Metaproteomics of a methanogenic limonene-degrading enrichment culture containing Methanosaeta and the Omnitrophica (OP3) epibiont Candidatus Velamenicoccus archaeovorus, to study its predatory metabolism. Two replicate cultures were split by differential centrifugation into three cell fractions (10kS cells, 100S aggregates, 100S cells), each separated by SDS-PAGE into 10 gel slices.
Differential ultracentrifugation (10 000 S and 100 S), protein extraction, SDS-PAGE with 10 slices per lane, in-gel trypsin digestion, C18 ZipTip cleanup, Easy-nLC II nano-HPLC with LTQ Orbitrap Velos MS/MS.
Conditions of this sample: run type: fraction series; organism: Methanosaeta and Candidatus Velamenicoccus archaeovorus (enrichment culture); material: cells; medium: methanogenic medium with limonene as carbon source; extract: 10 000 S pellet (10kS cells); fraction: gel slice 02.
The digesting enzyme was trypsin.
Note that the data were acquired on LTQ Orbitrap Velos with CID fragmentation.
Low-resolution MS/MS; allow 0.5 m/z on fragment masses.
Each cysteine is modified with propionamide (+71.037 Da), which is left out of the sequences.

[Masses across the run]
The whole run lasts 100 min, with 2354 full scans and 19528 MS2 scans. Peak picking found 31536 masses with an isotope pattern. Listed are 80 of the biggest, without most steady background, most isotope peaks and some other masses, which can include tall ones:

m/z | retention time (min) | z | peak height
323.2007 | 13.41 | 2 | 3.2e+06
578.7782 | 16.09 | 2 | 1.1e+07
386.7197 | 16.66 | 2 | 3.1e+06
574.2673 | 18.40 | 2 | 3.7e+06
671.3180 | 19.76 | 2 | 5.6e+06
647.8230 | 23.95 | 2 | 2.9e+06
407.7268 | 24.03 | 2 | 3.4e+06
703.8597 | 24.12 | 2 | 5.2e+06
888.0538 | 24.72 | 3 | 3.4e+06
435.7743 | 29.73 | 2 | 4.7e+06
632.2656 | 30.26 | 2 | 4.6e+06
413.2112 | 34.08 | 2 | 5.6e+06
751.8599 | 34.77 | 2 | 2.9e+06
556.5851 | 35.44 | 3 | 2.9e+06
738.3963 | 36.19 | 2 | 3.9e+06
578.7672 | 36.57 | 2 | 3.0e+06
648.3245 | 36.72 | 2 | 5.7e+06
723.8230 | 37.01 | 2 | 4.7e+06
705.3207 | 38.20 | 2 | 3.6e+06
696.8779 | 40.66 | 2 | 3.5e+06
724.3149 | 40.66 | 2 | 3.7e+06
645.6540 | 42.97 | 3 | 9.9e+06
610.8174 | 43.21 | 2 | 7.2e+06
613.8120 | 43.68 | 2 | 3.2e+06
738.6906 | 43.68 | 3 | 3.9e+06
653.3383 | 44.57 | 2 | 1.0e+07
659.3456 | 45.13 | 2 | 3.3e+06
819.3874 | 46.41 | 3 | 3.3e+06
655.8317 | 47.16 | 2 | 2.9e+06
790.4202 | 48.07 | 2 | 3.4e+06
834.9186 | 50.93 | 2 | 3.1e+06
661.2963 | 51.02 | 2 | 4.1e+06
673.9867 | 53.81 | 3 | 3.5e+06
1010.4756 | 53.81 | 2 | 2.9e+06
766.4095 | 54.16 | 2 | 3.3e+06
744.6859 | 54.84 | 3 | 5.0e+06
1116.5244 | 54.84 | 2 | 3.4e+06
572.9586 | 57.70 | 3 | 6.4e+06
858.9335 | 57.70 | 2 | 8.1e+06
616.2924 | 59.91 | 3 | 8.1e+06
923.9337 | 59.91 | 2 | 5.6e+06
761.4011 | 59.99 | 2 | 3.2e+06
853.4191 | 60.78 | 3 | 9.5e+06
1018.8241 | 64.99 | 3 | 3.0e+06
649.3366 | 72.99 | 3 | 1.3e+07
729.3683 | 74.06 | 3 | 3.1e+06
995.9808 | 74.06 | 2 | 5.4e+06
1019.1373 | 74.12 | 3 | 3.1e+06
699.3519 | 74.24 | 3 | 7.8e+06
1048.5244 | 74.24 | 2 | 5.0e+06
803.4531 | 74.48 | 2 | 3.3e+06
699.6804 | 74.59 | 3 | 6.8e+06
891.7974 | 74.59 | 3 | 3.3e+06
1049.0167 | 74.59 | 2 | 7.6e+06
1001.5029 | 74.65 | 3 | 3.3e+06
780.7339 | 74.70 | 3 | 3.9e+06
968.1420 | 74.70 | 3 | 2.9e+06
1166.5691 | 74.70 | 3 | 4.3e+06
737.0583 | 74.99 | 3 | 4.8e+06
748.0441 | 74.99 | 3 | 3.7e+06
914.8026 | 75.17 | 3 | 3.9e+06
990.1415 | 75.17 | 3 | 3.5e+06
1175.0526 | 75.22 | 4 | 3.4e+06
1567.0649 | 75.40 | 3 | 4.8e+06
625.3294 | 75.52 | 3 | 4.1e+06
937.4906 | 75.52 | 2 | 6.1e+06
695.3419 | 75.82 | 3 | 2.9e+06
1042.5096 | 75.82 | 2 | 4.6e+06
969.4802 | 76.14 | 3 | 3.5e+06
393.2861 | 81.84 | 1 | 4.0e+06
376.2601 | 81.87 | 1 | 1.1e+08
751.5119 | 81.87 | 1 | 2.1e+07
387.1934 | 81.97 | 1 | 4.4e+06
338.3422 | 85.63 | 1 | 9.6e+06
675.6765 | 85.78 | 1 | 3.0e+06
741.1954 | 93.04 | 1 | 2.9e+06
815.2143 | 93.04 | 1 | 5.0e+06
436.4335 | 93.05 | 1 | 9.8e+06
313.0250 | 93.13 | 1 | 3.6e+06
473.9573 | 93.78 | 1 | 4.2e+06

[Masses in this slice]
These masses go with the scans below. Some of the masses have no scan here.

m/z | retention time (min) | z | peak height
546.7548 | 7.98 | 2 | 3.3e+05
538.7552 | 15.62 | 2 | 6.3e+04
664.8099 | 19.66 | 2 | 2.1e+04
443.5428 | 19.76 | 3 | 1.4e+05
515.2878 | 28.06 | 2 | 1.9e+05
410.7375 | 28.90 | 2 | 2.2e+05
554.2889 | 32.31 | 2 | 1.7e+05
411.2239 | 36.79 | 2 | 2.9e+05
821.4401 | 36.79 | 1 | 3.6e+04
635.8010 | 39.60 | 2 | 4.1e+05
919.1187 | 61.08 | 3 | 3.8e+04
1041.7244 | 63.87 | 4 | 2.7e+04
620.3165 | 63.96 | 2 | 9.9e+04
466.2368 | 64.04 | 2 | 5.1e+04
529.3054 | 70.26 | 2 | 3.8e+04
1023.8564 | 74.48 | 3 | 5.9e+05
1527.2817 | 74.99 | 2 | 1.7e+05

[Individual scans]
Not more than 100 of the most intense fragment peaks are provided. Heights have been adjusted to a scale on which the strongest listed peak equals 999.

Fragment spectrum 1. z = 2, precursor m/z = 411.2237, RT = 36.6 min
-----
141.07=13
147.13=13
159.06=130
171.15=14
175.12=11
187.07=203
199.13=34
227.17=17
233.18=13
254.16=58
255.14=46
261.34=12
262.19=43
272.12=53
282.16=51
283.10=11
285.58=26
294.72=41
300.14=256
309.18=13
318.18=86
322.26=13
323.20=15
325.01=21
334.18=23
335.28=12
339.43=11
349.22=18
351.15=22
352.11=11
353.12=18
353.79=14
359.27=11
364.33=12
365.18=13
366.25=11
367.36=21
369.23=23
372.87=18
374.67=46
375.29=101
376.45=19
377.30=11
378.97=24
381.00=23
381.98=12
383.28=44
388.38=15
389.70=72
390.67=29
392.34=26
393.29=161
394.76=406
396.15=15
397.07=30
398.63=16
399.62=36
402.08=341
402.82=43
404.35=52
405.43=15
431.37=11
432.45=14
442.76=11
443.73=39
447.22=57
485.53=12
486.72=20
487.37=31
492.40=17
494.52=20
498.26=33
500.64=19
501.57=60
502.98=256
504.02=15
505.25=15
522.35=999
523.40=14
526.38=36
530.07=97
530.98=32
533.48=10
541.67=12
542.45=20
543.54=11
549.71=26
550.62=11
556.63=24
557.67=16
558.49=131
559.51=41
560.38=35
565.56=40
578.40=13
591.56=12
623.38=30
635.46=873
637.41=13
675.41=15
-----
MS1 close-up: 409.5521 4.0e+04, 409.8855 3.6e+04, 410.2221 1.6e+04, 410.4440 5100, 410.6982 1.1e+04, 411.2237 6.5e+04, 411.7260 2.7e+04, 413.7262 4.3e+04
Ions assigned:
- 159.06: a2
- 187.07: b2
- 262.19: y2
- 272.12: a3
- 282.16: b3-H2O
- 300.14: b3
- 318.18: y5(2+)
- 375.29: y3
- 376.45: y3 13C
- 402.08: precursor-H2O(2+)
- 447.22: b4
- 522.35: y4
- 523.40: y4 13C
- 560.38: b5
- 635.46: y5
Likeliest peptide: DAIFIDK
ID confidence: confident

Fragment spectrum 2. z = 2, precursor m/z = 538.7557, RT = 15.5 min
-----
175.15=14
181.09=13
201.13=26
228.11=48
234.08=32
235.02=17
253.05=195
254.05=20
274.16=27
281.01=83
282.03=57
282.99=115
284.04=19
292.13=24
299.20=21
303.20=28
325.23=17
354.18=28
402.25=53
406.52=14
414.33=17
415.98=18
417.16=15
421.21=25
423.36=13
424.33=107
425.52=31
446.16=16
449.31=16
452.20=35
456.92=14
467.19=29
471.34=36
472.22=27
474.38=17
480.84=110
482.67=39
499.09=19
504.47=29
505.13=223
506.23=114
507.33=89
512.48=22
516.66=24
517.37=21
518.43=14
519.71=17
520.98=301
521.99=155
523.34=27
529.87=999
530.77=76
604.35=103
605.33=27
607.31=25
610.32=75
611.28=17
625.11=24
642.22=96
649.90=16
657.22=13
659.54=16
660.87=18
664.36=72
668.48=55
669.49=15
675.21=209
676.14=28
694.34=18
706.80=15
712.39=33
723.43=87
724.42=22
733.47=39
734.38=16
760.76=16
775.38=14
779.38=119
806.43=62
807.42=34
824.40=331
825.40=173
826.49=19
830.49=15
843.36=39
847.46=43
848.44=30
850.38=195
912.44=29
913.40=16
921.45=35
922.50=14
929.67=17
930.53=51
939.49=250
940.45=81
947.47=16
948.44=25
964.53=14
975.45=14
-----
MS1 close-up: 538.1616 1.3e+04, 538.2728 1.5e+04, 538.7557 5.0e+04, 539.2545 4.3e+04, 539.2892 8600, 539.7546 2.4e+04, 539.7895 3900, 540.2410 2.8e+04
Ions assigned:
- 234.08: y2
- 253.05: b2
- 354.18: b3
- 452.20: y4
- 467.19: b4
- 523.34: y5
- 529.87: precursor-H2O(2+)
- 607.31: b6-H2O
- 610.32: y6
- 611.28: y6 13C
- 712.39: b7
- 723.43: y7
- 724.42: y7 13C
- 806.43: y8-H2O
- 824.40: y8
- 843.36: b8
- 912.44: b9-H2O
- 913.40: b9-H2O 13C
- 921.45: y9-H2O
- 922.50: y9-H2O 13C
- 930.53: b9
- 939.49: y9
- 940.45: y9 13C
Likeliest peptide: HDTLSASMSK
ID confidence: confident

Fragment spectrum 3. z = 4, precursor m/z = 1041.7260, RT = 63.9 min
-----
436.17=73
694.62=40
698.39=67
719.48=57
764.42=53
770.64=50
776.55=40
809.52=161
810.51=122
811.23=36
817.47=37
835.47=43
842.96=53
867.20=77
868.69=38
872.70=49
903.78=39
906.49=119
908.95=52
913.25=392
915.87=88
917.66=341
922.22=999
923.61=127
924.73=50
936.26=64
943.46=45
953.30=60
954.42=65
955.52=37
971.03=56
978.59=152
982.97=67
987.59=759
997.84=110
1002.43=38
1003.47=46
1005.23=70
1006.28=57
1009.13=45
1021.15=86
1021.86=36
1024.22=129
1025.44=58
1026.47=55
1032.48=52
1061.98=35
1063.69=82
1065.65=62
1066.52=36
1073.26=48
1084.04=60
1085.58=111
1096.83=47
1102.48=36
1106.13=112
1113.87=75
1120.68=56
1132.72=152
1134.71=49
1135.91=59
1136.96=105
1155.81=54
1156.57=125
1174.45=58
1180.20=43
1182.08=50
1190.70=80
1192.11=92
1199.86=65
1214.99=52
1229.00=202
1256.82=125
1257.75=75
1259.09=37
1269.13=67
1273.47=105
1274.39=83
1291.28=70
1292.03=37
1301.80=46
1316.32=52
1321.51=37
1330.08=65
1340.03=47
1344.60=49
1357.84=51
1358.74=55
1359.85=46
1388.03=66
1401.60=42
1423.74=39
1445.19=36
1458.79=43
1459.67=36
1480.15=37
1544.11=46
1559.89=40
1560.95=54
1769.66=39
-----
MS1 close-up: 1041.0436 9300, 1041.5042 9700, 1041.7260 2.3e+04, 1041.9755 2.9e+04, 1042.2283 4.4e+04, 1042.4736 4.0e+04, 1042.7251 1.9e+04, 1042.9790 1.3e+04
Ions assigned: -
Likeliest peptide: unknown

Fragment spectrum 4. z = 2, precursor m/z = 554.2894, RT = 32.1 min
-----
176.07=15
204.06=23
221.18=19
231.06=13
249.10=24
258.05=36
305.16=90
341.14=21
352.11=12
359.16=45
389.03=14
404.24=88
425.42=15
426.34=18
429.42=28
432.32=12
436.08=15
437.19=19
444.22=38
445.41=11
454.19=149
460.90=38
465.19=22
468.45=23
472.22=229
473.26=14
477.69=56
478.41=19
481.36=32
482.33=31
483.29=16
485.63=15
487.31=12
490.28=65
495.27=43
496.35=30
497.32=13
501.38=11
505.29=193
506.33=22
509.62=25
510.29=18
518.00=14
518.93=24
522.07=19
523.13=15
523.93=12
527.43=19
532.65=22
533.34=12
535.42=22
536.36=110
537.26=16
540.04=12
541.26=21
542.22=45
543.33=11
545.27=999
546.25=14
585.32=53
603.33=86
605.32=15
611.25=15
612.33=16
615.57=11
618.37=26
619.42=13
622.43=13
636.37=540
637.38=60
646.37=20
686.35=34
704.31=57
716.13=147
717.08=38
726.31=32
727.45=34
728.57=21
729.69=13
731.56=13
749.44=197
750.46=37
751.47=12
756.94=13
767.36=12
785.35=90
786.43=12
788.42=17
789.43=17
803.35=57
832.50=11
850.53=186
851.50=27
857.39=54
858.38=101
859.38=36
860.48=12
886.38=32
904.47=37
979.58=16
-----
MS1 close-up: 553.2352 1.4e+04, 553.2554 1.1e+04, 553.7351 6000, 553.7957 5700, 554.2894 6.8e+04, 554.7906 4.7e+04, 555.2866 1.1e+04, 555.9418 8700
Ions assigned:
- 204.06: y2
- 258.05: b3
- 305.16: y3
- 341.14: b4-H2O
- 359.16: b4
- 404.24: y4
- 444.22: a5
- 454.19: b5-H2O
- 472.22: b5
- 473.26: b5 13C
- 490.28: y9(2+)
- 505.29: y5
- 506.33: y5 13C
- 545.27: precursor-H2O(2+)
- 585.32: b6-H2O
- 603.33: b6
- 618.37: y6-H2O
- 619.42: y6-H2O 13C
- 636.37: y6
- 637.38: y6 13C
- 686.35: b7-H2O
- 704.31: b7
- 749.44: y7
- 750.46: y7 13C
- 785.35: b8-H2O
- 786.43: b8-H2O 13C
- 803.35: b8
- 850.53: y8
- 851.50: y8 13C
- 886.38: b9-H2O
- 904.47: b9
Likeliest peptide: AGETLMTVTGK
ID confidence: confident

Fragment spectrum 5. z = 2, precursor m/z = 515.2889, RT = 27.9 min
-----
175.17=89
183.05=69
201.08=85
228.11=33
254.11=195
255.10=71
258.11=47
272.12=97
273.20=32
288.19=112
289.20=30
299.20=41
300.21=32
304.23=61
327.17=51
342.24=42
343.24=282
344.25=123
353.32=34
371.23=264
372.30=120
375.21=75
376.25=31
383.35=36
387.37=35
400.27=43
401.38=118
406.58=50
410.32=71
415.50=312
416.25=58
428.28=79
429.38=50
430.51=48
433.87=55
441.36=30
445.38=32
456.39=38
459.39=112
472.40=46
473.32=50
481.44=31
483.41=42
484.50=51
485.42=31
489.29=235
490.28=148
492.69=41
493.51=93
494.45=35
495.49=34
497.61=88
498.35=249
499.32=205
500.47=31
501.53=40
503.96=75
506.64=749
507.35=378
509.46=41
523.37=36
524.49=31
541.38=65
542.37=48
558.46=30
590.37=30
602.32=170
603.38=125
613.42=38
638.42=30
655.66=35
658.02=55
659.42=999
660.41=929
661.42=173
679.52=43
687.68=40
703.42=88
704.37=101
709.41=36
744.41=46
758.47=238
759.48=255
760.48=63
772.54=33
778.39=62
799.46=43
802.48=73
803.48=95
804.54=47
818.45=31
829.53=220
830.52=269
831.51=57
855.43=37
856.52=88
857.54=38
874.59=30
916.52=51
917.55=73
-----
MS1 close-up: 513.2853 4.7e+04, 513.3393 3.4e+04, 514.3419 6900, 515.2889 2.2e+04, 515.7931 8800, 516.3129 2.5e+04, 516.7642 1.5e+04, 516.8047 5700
Ions assigned:
- 175.17: y1
- 201.08: b2
- 254.11: b3-H2O
- 272.12: b3
- 304.23: y2
- 343.24: a4
- 353.32: b4-H2O
- 371.23: b4
- 375.21: y3
- 410.32: b5-H2O
- 415.50: y8(2+)
- 428.28: b5
- 489.29: y4
- 506.64: precursor-H2O(2+)
- 523.37: b6-H2O
- 541.38: b6
- 602.32: y5
- 638.42: b7-NH3
- 659.42: y6
- 709.41: b8-NH3
- 758.47: y7
- 829.53: y8
- 855.43: b9
- 916.52: y9
Likeliest peptide: LSAVGLNAER
ID confidence: confident

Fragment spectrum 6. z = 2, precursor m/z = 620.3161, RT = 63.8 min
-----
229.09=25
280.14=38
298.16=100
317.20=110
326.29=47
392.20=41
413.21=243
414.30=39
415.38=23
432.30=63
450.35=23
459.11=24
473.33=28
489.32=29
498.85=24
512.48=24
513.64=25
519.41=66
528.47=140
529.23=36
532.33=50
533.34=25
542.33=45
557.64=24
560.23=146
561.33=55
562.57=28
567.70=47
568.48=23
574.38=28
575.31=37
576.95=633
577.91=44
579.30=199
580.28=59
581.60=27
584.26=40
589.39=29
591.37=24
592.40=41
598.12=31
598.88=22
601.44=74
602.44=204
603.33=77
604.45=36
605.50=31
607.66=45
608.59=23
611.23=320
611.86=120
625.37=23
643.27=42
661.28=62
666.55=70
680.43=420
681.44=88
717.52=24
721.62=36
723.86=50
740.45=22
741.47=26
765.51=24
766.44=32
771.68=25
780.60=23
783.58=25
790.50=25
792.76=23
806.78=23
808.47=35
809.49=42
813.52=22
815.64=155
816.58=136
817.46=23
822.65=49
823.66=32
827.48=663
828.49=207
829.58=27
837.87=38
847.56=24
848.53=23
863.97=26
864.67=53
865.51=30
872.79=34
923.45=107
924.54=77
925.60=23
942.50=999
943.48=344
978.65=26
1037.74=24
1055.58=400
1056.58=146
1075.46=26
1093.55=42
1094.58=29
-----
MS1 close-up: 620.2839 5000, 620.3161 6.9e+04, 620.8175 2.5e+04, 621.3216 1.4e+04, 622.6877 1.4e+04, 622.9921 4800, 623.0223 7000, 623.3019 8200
Ions assigned:
- 280.14: b3-H2O
- 298.16: b3
- 317.20: y3
- 413.21: b4
- 432.30: y4
- 528.47: y9(2+)
- 542.33: b5-H2O
- 560.23: b5
- 576.95: y10(2+)
- 579.30: y5
- 580.28: y5 13C
- 611.23: precursor-H2O(2+)
- 661.28: b6
- 680.43: y6
- 681.44: y6 13C
- 808.47: b7
- 809.49: y7-H2O
- 827.48: y7
- 828.49: y7 13C
- 923.45: b8
- 942.50: y8
- 943.48: y8 13C
- 1055.58: y9
- 1056.58: y9 13C
- 1093.55: b10
- 1094.58: b10 13C
Likeliest peptide: SPIDFTFDGLK
ID confidence: confident

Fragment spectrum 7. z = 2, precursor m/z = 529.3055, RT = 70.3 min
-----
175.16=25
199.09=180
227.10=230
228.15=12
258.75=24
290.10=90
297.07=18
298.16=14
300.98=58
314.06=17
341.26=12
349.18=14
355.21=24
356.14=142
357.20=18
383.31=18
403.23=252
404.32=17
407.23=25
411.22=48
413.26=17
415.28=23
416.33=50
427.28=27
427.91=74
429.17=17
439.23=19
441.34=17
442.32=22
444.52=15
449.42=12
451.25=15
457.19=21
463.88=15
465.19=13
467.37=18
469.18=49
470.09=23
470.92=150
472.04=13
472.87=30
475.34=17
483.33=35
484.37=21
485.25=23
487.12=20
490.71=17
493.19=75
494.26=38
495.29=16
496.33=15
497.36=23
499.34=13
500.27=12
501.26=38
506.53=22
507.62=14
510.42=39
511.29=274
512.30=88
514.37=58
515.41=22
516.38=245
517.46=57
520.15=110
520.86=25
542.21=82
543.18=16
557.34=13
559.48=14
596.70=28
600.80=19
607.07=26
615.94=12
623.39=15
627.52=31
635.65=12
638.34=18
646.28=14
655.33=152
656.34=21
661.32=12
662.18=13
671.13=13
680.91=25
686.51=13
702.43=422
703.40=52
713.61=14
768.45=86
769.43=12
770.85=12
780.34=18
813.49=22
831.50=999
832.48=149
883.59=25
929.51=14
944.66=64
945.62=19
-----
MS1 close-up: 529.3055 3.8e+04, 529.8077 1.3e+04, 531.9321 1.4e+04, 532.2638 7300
Ions assigned:
- 175.16: y1
- 199.09: a2
- 227.10: b2
- 290.10: y2
- 356.14: b3
- 357.20: b3 13C
- 403.23: y3
- 404.32: y3 13C
- 516.38: y4
- 517.46: y4 13C
- 520.15: precursor-H2O(2+)
- 542.21: b4
- 543.18: b4 13C
- 655.33: b5
- 656.34: b5 13C
- 702.43: y5
- 703.40: y5 13C
- 768.45: b6
- 769.43: b6 13C
- 813.49: y6-H2O
- 831.50: y6
- 832.48: y6 13C
- 883.59: b7
Likeliest peptide: ILEWILDR
ID confidence: confident

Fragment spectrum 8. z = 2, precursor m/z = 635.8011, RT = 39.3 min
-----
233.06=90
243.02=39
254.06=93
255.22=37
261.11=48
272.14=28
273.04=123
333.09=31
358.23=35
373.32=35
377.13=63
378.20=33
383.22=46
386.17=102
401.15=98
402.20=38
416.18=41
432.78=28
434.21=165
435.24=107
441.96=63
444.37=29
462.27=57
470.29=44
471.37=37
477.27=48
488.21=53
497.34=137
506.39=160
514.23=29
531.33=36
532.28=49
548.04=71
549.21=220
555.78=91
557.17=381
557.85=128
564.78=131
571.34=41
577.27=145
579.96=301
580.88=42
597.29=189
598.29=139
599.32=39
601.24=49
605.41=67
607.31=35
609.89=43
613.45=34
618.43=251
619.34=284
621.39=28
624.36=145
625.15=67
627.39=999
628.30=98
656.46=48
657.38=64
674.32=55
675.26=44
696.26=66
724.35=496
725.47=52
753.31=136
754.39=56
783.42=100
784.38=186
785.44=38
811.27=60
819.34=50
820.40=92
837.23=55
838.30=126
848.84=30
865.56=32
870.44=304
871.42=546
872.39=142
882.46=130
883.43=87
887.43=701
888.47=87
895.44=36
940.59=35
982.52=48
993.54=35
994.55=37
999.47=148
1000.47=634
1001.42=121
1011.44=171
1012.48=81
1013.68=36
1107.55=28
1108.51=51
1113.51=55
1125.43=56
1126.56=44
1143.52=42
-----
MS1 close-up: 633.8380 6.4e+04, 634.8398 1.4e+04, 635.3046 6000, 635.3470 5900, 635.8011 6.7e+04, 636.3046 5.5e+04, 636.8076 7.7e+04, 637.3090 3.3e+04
Ions assigned:
- 254.06: b3-H2O
- 272.14: b3
- 373.32: a4
- 377.13: y3
- 383.22: b4-H2O
- 401.15: b4
- 416.18: y4-H2O
- 434.21: y4
- 470.29: b5-H2O
- 488.21: b5
- 557.17: y9(2+)
- 597.29: y5
- 656.46: b6-H2O
- 674.32: b6
- 783.42: y6
- 819.34: b7-H2O
- 870.44: y7
- 982.52: y8-NH3
- 999.47: y8
Likeliest peptide: GTIESWYGTEK
ID confidence: confident

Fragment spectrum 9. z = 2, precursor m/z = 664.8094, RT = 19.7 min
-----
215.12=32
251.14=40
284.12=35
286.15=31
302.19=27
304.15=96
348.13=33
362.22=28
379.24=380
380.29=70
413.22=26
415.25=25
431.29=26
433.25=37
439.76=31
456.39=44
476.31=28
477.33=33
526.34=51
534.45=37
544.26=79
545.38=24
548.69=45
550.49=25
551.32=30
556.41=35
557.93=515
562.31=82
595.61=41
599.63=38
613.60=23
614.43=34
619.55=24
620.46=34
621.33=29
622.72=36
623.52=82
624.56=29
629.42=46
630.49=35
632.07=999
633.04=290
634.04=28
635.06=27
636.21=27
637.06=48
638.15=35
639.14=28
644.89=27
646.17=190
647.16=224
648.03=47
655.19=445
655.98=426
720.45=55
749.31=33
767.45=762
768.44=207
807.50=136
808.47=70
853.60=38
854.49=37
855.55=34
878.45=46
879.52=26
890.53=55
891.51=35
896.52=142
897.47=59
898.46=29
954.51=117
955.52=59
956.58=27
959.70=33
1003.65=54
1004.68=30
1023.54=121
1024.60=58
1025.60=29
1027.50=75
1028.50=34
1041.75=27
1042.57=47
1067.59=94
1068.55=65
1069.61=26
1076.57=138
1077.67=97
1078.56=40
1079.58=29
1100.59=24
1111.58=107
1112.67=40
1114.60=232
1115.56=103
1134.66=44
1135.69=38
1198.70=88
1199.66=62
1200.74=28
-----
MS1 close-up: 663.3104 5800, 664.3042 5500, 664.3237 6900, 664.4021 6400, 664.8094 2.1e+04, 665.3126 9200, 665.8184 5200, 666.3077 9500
Ions assigned:
- 302.19: b3
- 415.25: b4-H2O
- 433.25: b4
- 476.31: y4
- 534.45: a5
- 544.26: b5-H2O
- 545.38: b5-H2O 13C
- 557.93: y10(2+)
- 562.31: b5
- 767.45: y7
- 768.44: y7 13C
- 853.60: b8
- 878.45: y8-H2O
- 896.52: y8
- 897.47: y8 13C
- 954.51: a9
- 1027.50: y9
- 1028.50: y9 13C
- 1111.58: b10
- 1112.67: b10 13C
- 1114.60: y10
- 1115.56: y10 13C
Likeliest peptide: TLSMEPGHEEAK
ID confidence: confident

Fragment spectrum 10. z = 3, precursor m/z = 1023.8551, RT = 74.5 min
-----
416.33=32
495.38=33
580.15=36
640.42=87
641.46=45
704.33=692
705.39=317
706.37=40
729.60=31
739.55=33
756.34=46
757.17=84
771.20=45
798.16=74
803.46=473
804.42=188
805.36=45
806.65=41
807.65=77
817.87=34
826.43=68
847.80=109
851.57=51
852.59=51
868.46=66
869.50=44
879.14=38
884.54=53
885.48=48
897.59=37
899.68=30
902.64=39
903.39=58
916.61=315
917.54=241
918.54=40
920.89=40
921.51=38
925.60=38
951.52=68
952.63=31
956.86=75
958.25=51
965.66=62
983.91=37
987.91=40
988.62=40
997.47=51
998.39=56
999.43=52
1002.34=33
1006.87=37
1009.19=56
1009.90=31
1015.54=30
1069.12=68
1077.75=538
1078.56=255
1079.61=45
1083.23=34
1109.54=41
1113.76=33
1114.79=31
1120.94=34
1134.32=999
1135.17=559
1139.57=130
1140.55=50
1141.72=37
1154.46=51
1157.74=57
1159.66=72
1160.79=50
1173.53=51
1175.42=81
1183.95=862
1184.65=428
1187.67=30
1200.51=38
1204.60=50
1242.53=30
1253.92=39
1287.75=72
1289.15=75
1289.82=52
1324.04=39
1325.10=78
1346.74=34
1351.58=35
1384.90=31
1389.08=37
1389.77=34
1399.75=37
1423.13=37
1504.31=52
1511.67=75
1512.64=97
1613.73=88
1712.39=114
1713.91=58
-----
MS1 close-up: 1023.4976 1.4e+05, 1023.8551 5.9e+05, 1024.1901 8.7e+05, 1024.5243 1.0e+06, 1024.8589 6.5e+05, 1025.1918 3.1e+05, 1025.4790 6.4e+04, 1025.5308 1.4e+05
Ions assigned:
- 495.38: b5
- 704.33: y6
- 705.39: y6 13C
- 803.46: y7
- 804.42: y7 13C
- 868.46: b8
- 869.50: b8 13C
- 916.61: y8
- 997.47: b9-H2O
- 1015.54: b9
- 1077.75: b20(2+)
- 1134.32: b21(2+)
- 1183.95: b22(2+)
- 1511.67: b14
Likeliest peptide: LPQGVEMIM[Oxidation]PGDNITVEAELIVPIAM[Oxidation]EK
ID confidence: possible
Also possible: LPQGVEM[Oxidation]IMPGDNITVEAELIVPIAM[Oxidation]EK, unlikely

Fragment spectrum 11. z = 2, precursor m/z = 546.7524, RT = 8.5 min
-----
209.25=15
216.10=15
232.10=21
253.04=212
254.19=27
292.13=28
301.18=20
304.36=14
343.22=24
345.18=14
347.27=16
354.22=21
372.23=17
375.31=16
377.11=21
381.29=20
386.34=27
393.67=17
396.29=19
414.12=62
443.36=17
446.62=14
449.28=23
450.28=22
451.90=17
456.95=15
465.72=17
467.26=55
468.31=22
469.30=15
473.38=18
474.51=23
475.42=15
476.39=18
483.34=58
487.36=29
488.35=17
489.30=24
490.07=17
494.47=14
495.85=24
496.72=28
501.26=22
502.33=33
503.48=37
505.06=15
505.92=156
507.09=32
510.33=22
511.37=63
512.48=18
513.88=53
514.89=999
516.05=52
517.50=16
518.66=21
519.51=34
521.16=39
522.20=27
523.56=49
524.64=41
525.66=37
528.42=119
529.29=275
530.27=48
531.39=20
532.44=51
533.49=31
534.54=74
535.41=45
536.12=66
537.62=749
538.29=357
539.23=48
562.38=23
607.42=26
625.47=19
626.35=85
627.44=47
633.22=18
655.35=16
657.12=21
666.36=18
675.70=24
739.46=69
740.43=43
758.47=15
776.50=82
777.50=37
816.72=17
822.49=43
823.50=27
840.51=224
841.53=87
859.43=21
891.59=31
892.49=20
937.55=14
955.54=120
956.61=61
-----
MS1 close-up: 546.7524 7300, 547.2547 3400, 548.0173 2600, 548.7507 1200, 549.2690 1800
Against scan 2, the neutral mass is about 15.99 Da heavier. Shared peaks include scan 2's b2, b3 and b4. Moved by the same mass: that scan's b8 to 859.43, y4 to 468.31, y6 to 626.35, y7 to 739.46, y8 to 840.51.
Ions assigned:
- 253.04: b2
- 354.22: b3
- 449.28: b4-H2O
- 467.26: b4
- 468.31: y4
- 537.62: precursor-H2O(2+)
- 607.42: b6-H2O
- 626.35: y6
- 739.46: y7
- 822.49: y8-H2O
- 840.51: y8
- 841.53: y8 13C
- 859.43: b8
- 955.54: y9
- 956.61: y9 13C
Likeliest peptide: HDTLSASM[Oxidation]SK
ID confidence: confident

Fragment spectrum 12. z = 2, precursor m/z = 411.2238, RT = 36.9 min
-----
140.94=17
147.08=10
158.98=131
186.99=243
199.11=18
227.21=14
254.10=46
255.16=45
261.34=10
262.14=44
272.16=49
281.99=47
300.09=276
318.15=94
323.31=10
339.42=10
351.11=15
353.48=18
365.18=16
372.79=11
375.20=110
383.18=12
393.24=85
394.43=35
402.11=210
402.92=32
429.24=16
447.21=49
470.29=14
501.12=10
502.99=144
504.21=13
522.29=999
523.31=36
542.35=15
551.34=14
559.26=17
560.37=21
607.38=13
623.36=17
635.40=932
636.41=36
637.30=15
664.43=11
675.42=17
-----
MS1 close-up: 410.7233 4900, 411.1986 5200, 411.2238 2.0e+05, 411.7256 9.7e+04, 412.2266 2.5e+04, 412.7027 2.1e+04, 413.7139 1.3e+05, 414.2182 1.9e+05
The same precursor as scan 1 and at about the same time. The peaks in common include that scan's b3, b4, b5, y2, y3, y4, y5 and y5(2+).
Ions assigned:
- 158.98: a2
- 186.99: b2
- 262.14: y2
- 272.16: a3
- 300.09: b3
- 318.15: y5(2+)
- 375.20: y3
- 402.11: precursor-H2O(2+)
- 447.21: b4
- 522.29: y4
- 523.31: y4 13C
- 560.37: b5
- 635.40: y5
- 636.41: y5 13C
Likeliest peptide: DAIFIDK
ID confidence: confident

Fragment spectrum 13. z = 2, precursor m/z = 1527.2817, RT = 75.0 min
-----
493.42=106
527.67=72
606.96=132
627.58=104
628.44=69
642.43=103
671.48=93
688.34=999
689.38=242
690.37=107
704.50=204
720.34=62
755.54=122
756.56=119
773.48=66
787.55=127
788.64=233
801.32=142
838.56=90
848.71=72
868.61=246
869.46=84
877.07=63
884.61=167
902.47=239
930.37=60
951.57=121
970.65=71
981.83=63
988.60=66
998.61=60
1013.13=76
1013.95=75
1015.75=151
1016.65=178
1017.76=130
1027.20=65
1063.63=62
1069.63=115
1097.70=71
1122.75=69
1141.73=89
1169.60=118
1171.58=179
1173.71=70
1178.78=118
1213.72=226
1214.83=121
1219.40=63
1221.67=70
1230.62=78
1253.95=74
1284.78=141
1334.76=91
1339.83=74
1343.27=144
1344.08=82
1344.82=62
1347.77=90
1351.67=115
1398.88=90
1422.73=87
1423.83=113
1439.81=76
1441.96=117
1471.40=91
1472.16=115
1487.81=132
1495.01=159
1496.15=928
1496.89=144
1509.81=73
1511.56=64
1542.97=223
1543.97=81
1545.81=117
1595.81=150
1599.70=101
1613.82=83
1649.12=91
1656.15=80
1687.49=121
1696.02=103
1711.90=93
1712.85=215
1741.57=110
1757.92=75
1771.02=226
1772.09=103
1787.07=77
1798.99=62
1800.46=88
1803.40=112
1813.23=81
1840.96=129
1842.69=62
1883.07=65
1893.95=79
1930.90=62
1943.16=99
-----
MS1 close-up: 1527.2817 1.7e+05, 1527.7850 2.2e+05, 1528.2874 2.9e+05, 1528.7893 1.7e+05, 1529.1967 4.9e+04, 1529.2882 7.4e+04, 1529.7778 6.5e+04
Ions assigned:
- 671.48: y6-NH3
- 688.34: y6
- 689.38: y6 13C
- 755.54: b7
- 787.55: y7
- 868.61: b8
- 869.46: b8 13C
- 998.61: b9-NH3
- 1015.75: b9
- 1141.73: a11
- 1169.60: b11
- 1213.72: y11
- 1214.83: y11 13C
- 1284.78: b12
- 1398.88: b13
- 1423.83: y13-H2O
- 1441.96: y13
- 1542.97: y14
- 1543.97: y14 13C
- 1595.81: b15-NH3
- 1656.15: y15
- 1711.90: b16
- 1840.96: b17
- 1893.95: b18-H2O
Likeliest peptide: LPQGVEMIM[Oxidation]PGDNITVEAELIVPIAMEK
ID confidence: possible
Also possible: LPQGVEM[Oxidation]IMPGDNITVEAELIVPIAMEK, unlikely

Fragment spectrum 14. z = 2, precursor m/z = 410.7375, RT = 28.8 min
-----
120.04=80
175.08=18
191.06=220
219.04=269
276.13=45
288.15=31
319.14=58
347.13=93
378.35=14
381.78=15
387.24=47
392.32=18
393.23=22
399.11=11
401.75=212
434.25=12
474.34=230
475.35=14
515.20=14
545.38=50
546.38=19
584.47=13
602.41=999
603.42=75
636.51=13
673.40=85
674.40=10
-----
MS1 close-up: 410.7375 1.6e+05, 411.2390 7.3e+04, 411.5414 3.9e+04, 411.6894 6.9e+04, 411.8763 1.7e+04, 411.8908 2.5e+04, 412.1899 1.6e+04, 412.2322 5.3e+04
Ions assigned:
- 175.08: y1
- 191.06: a2
- 219.04: b2
- 276.13: b3
- 288.15: y2
- 319.14: a4
- 347.13: b4
- 387.24: y3
- 401.75: precursor-H2O(2+)
- 434.25: b5
- 474.34: y4
- 475.35: y4 13C
- 545.38: y5
- 546.38: y5 13C
- 602.41: y6
- 603.42: y6 13C
- 673.40: y7
- 674.40: y7 13C
Likeliest peptide: FAGASVLR
ID confidence: confident

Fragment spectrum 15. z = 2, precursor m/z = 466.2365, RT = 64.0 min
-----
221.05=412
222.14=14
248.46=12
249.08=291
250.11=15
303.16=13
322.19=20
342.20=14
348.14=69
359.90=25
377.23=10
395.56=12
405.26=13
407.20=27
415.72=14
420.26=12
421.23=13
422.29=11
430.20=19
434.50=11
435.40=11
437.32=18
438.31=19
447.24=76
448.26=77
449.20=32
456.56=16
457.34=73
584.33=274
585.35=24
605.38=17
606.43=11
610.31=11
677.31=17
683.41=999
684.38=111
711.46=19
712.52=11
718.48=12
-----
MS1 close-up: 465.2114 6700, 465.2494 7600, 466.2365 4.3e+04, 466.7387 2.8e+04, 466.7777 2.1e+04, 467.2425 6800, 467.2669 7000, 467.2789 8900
Ions assigned:
- 221.05: a2
- 249.08: b2
- 322.19: y2
- 348.14: b3
- 457.34: precursor-H2O(2+)
- 584.33: y4
- 585.35: y4 13C
- 683.41: y5
- 684.38: y5 13C
Likeliest peptide: TFVDFFR
ID confidence: confident

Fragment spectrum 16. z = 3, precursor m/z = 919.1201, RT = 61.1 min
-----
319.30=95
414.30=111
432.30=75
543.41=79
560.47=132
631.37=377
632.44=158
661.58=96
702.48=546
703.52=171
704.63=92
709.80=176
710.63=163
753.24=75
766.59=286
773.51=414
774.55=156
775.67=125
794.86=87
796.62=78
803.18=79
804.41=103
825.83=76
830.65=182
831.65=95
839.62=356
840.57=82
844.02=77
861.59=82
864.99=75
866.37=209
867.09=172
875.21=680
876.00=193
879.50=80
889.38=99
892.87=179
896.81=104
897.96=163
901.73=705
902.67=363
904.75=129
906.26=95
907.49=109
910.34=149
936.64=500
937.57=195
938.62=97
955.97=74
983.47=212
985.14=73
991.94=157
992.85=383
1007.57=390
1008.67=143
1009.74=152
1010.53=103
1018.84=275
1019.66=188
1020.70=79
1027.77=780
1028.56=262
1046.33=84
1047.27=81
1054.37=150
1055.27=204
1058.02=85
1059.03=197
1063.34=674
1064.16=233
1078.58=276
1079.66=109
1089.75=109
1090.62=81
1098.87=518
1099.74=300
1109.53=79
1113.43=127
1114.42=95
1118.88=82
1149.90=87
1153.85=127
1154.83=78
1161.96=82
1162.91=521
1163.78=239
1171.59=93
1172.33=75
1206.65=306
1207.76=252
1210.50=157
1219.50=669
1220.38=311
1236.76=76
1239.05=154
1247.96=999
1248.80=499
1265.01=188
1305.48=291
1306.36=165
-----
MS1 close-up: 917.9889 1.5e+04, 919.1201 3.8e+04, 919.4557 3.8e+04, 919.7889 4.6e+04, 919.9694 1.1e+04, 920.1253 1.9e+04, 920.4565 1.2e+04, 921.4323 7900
Ions assigned:
- 319.30: y3
- 414.30: b3
- 432.30: y4
- 543.41: y5-NH3
- 560.47: y5
- 631.37: y6
- 632.44: y6 13C
- 702.48: y7
- 703.52: y7 13C
- 766.59: b15-H2O(2+)
- 773.51: y8
- 774.55: y8 13C
- 796.62: y18(2+)
- 839.62: b17(2+)
- 875.21: b18(2+)
- 936.64: y9
- 937.57: y9 13C
- 991.94: b20(2+)
- 1007.57: y10
- 1008.67: y10 13C
- 1009.74: y22(2+)
- 1027.77: b21(2+)
- 1058.02: y23(2+)
- 1063.34: b22(2+)
- 1078.58: y11
- 1079.66: y11 13C
- 1089.75: b23-H2O(2+)
- 1098.87: b23(2+)
- 1162.91: b24(2+)
- 1171.59: y25(2+)
- 1206.65: y13
- 1207.76: y13 13C
- 1219.50: b25(2+)
- 1247.96: b26(2+)
Likeliest peptide: NLWVQPSSHDAGGSIGAAAYAAAQLGDK
ID confidence: confident

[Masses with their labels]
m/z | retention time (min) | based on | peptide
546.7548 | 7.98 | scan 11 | HDTLSASM[Oxidation]SK
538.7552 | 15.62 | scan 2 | HDTLSASMSK
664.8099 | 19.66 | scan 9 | TLSMEPGHEEAK
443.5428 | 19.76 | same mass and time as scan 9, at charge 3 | TLSMEPGHEEAK
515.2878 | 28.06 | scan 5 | LSAVGLNAER
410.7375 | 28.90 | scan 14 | FAGASVLR
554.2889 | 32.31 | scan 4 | AGETLMTVTGK
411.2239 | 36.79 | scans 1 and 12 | DAIFIDK
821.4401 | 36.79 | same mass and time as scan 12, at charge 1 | DAIFIDK
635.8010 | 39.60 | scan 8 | GTIESWYGTEK
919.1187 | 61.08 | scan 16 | NLWVQPSSHDAGGSIGAAAYAAAQLGDK
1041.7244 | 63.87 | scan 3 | unlabelled
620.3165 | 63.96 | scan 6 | SPIDFTFDGLK
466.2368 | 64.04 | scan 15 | TFVDFFR
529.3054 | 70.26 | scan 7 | ILEWILDR
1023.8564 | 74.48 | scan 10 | LPQGVEMIM[Oxidation]PGDNITVEAELIVPIAM[Oxidation]EK (site uncertain)
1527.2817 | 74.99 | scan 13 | LPQGVEMIM[Oxidation]PGDNITVEAELIVPIAMEK (site uncertain)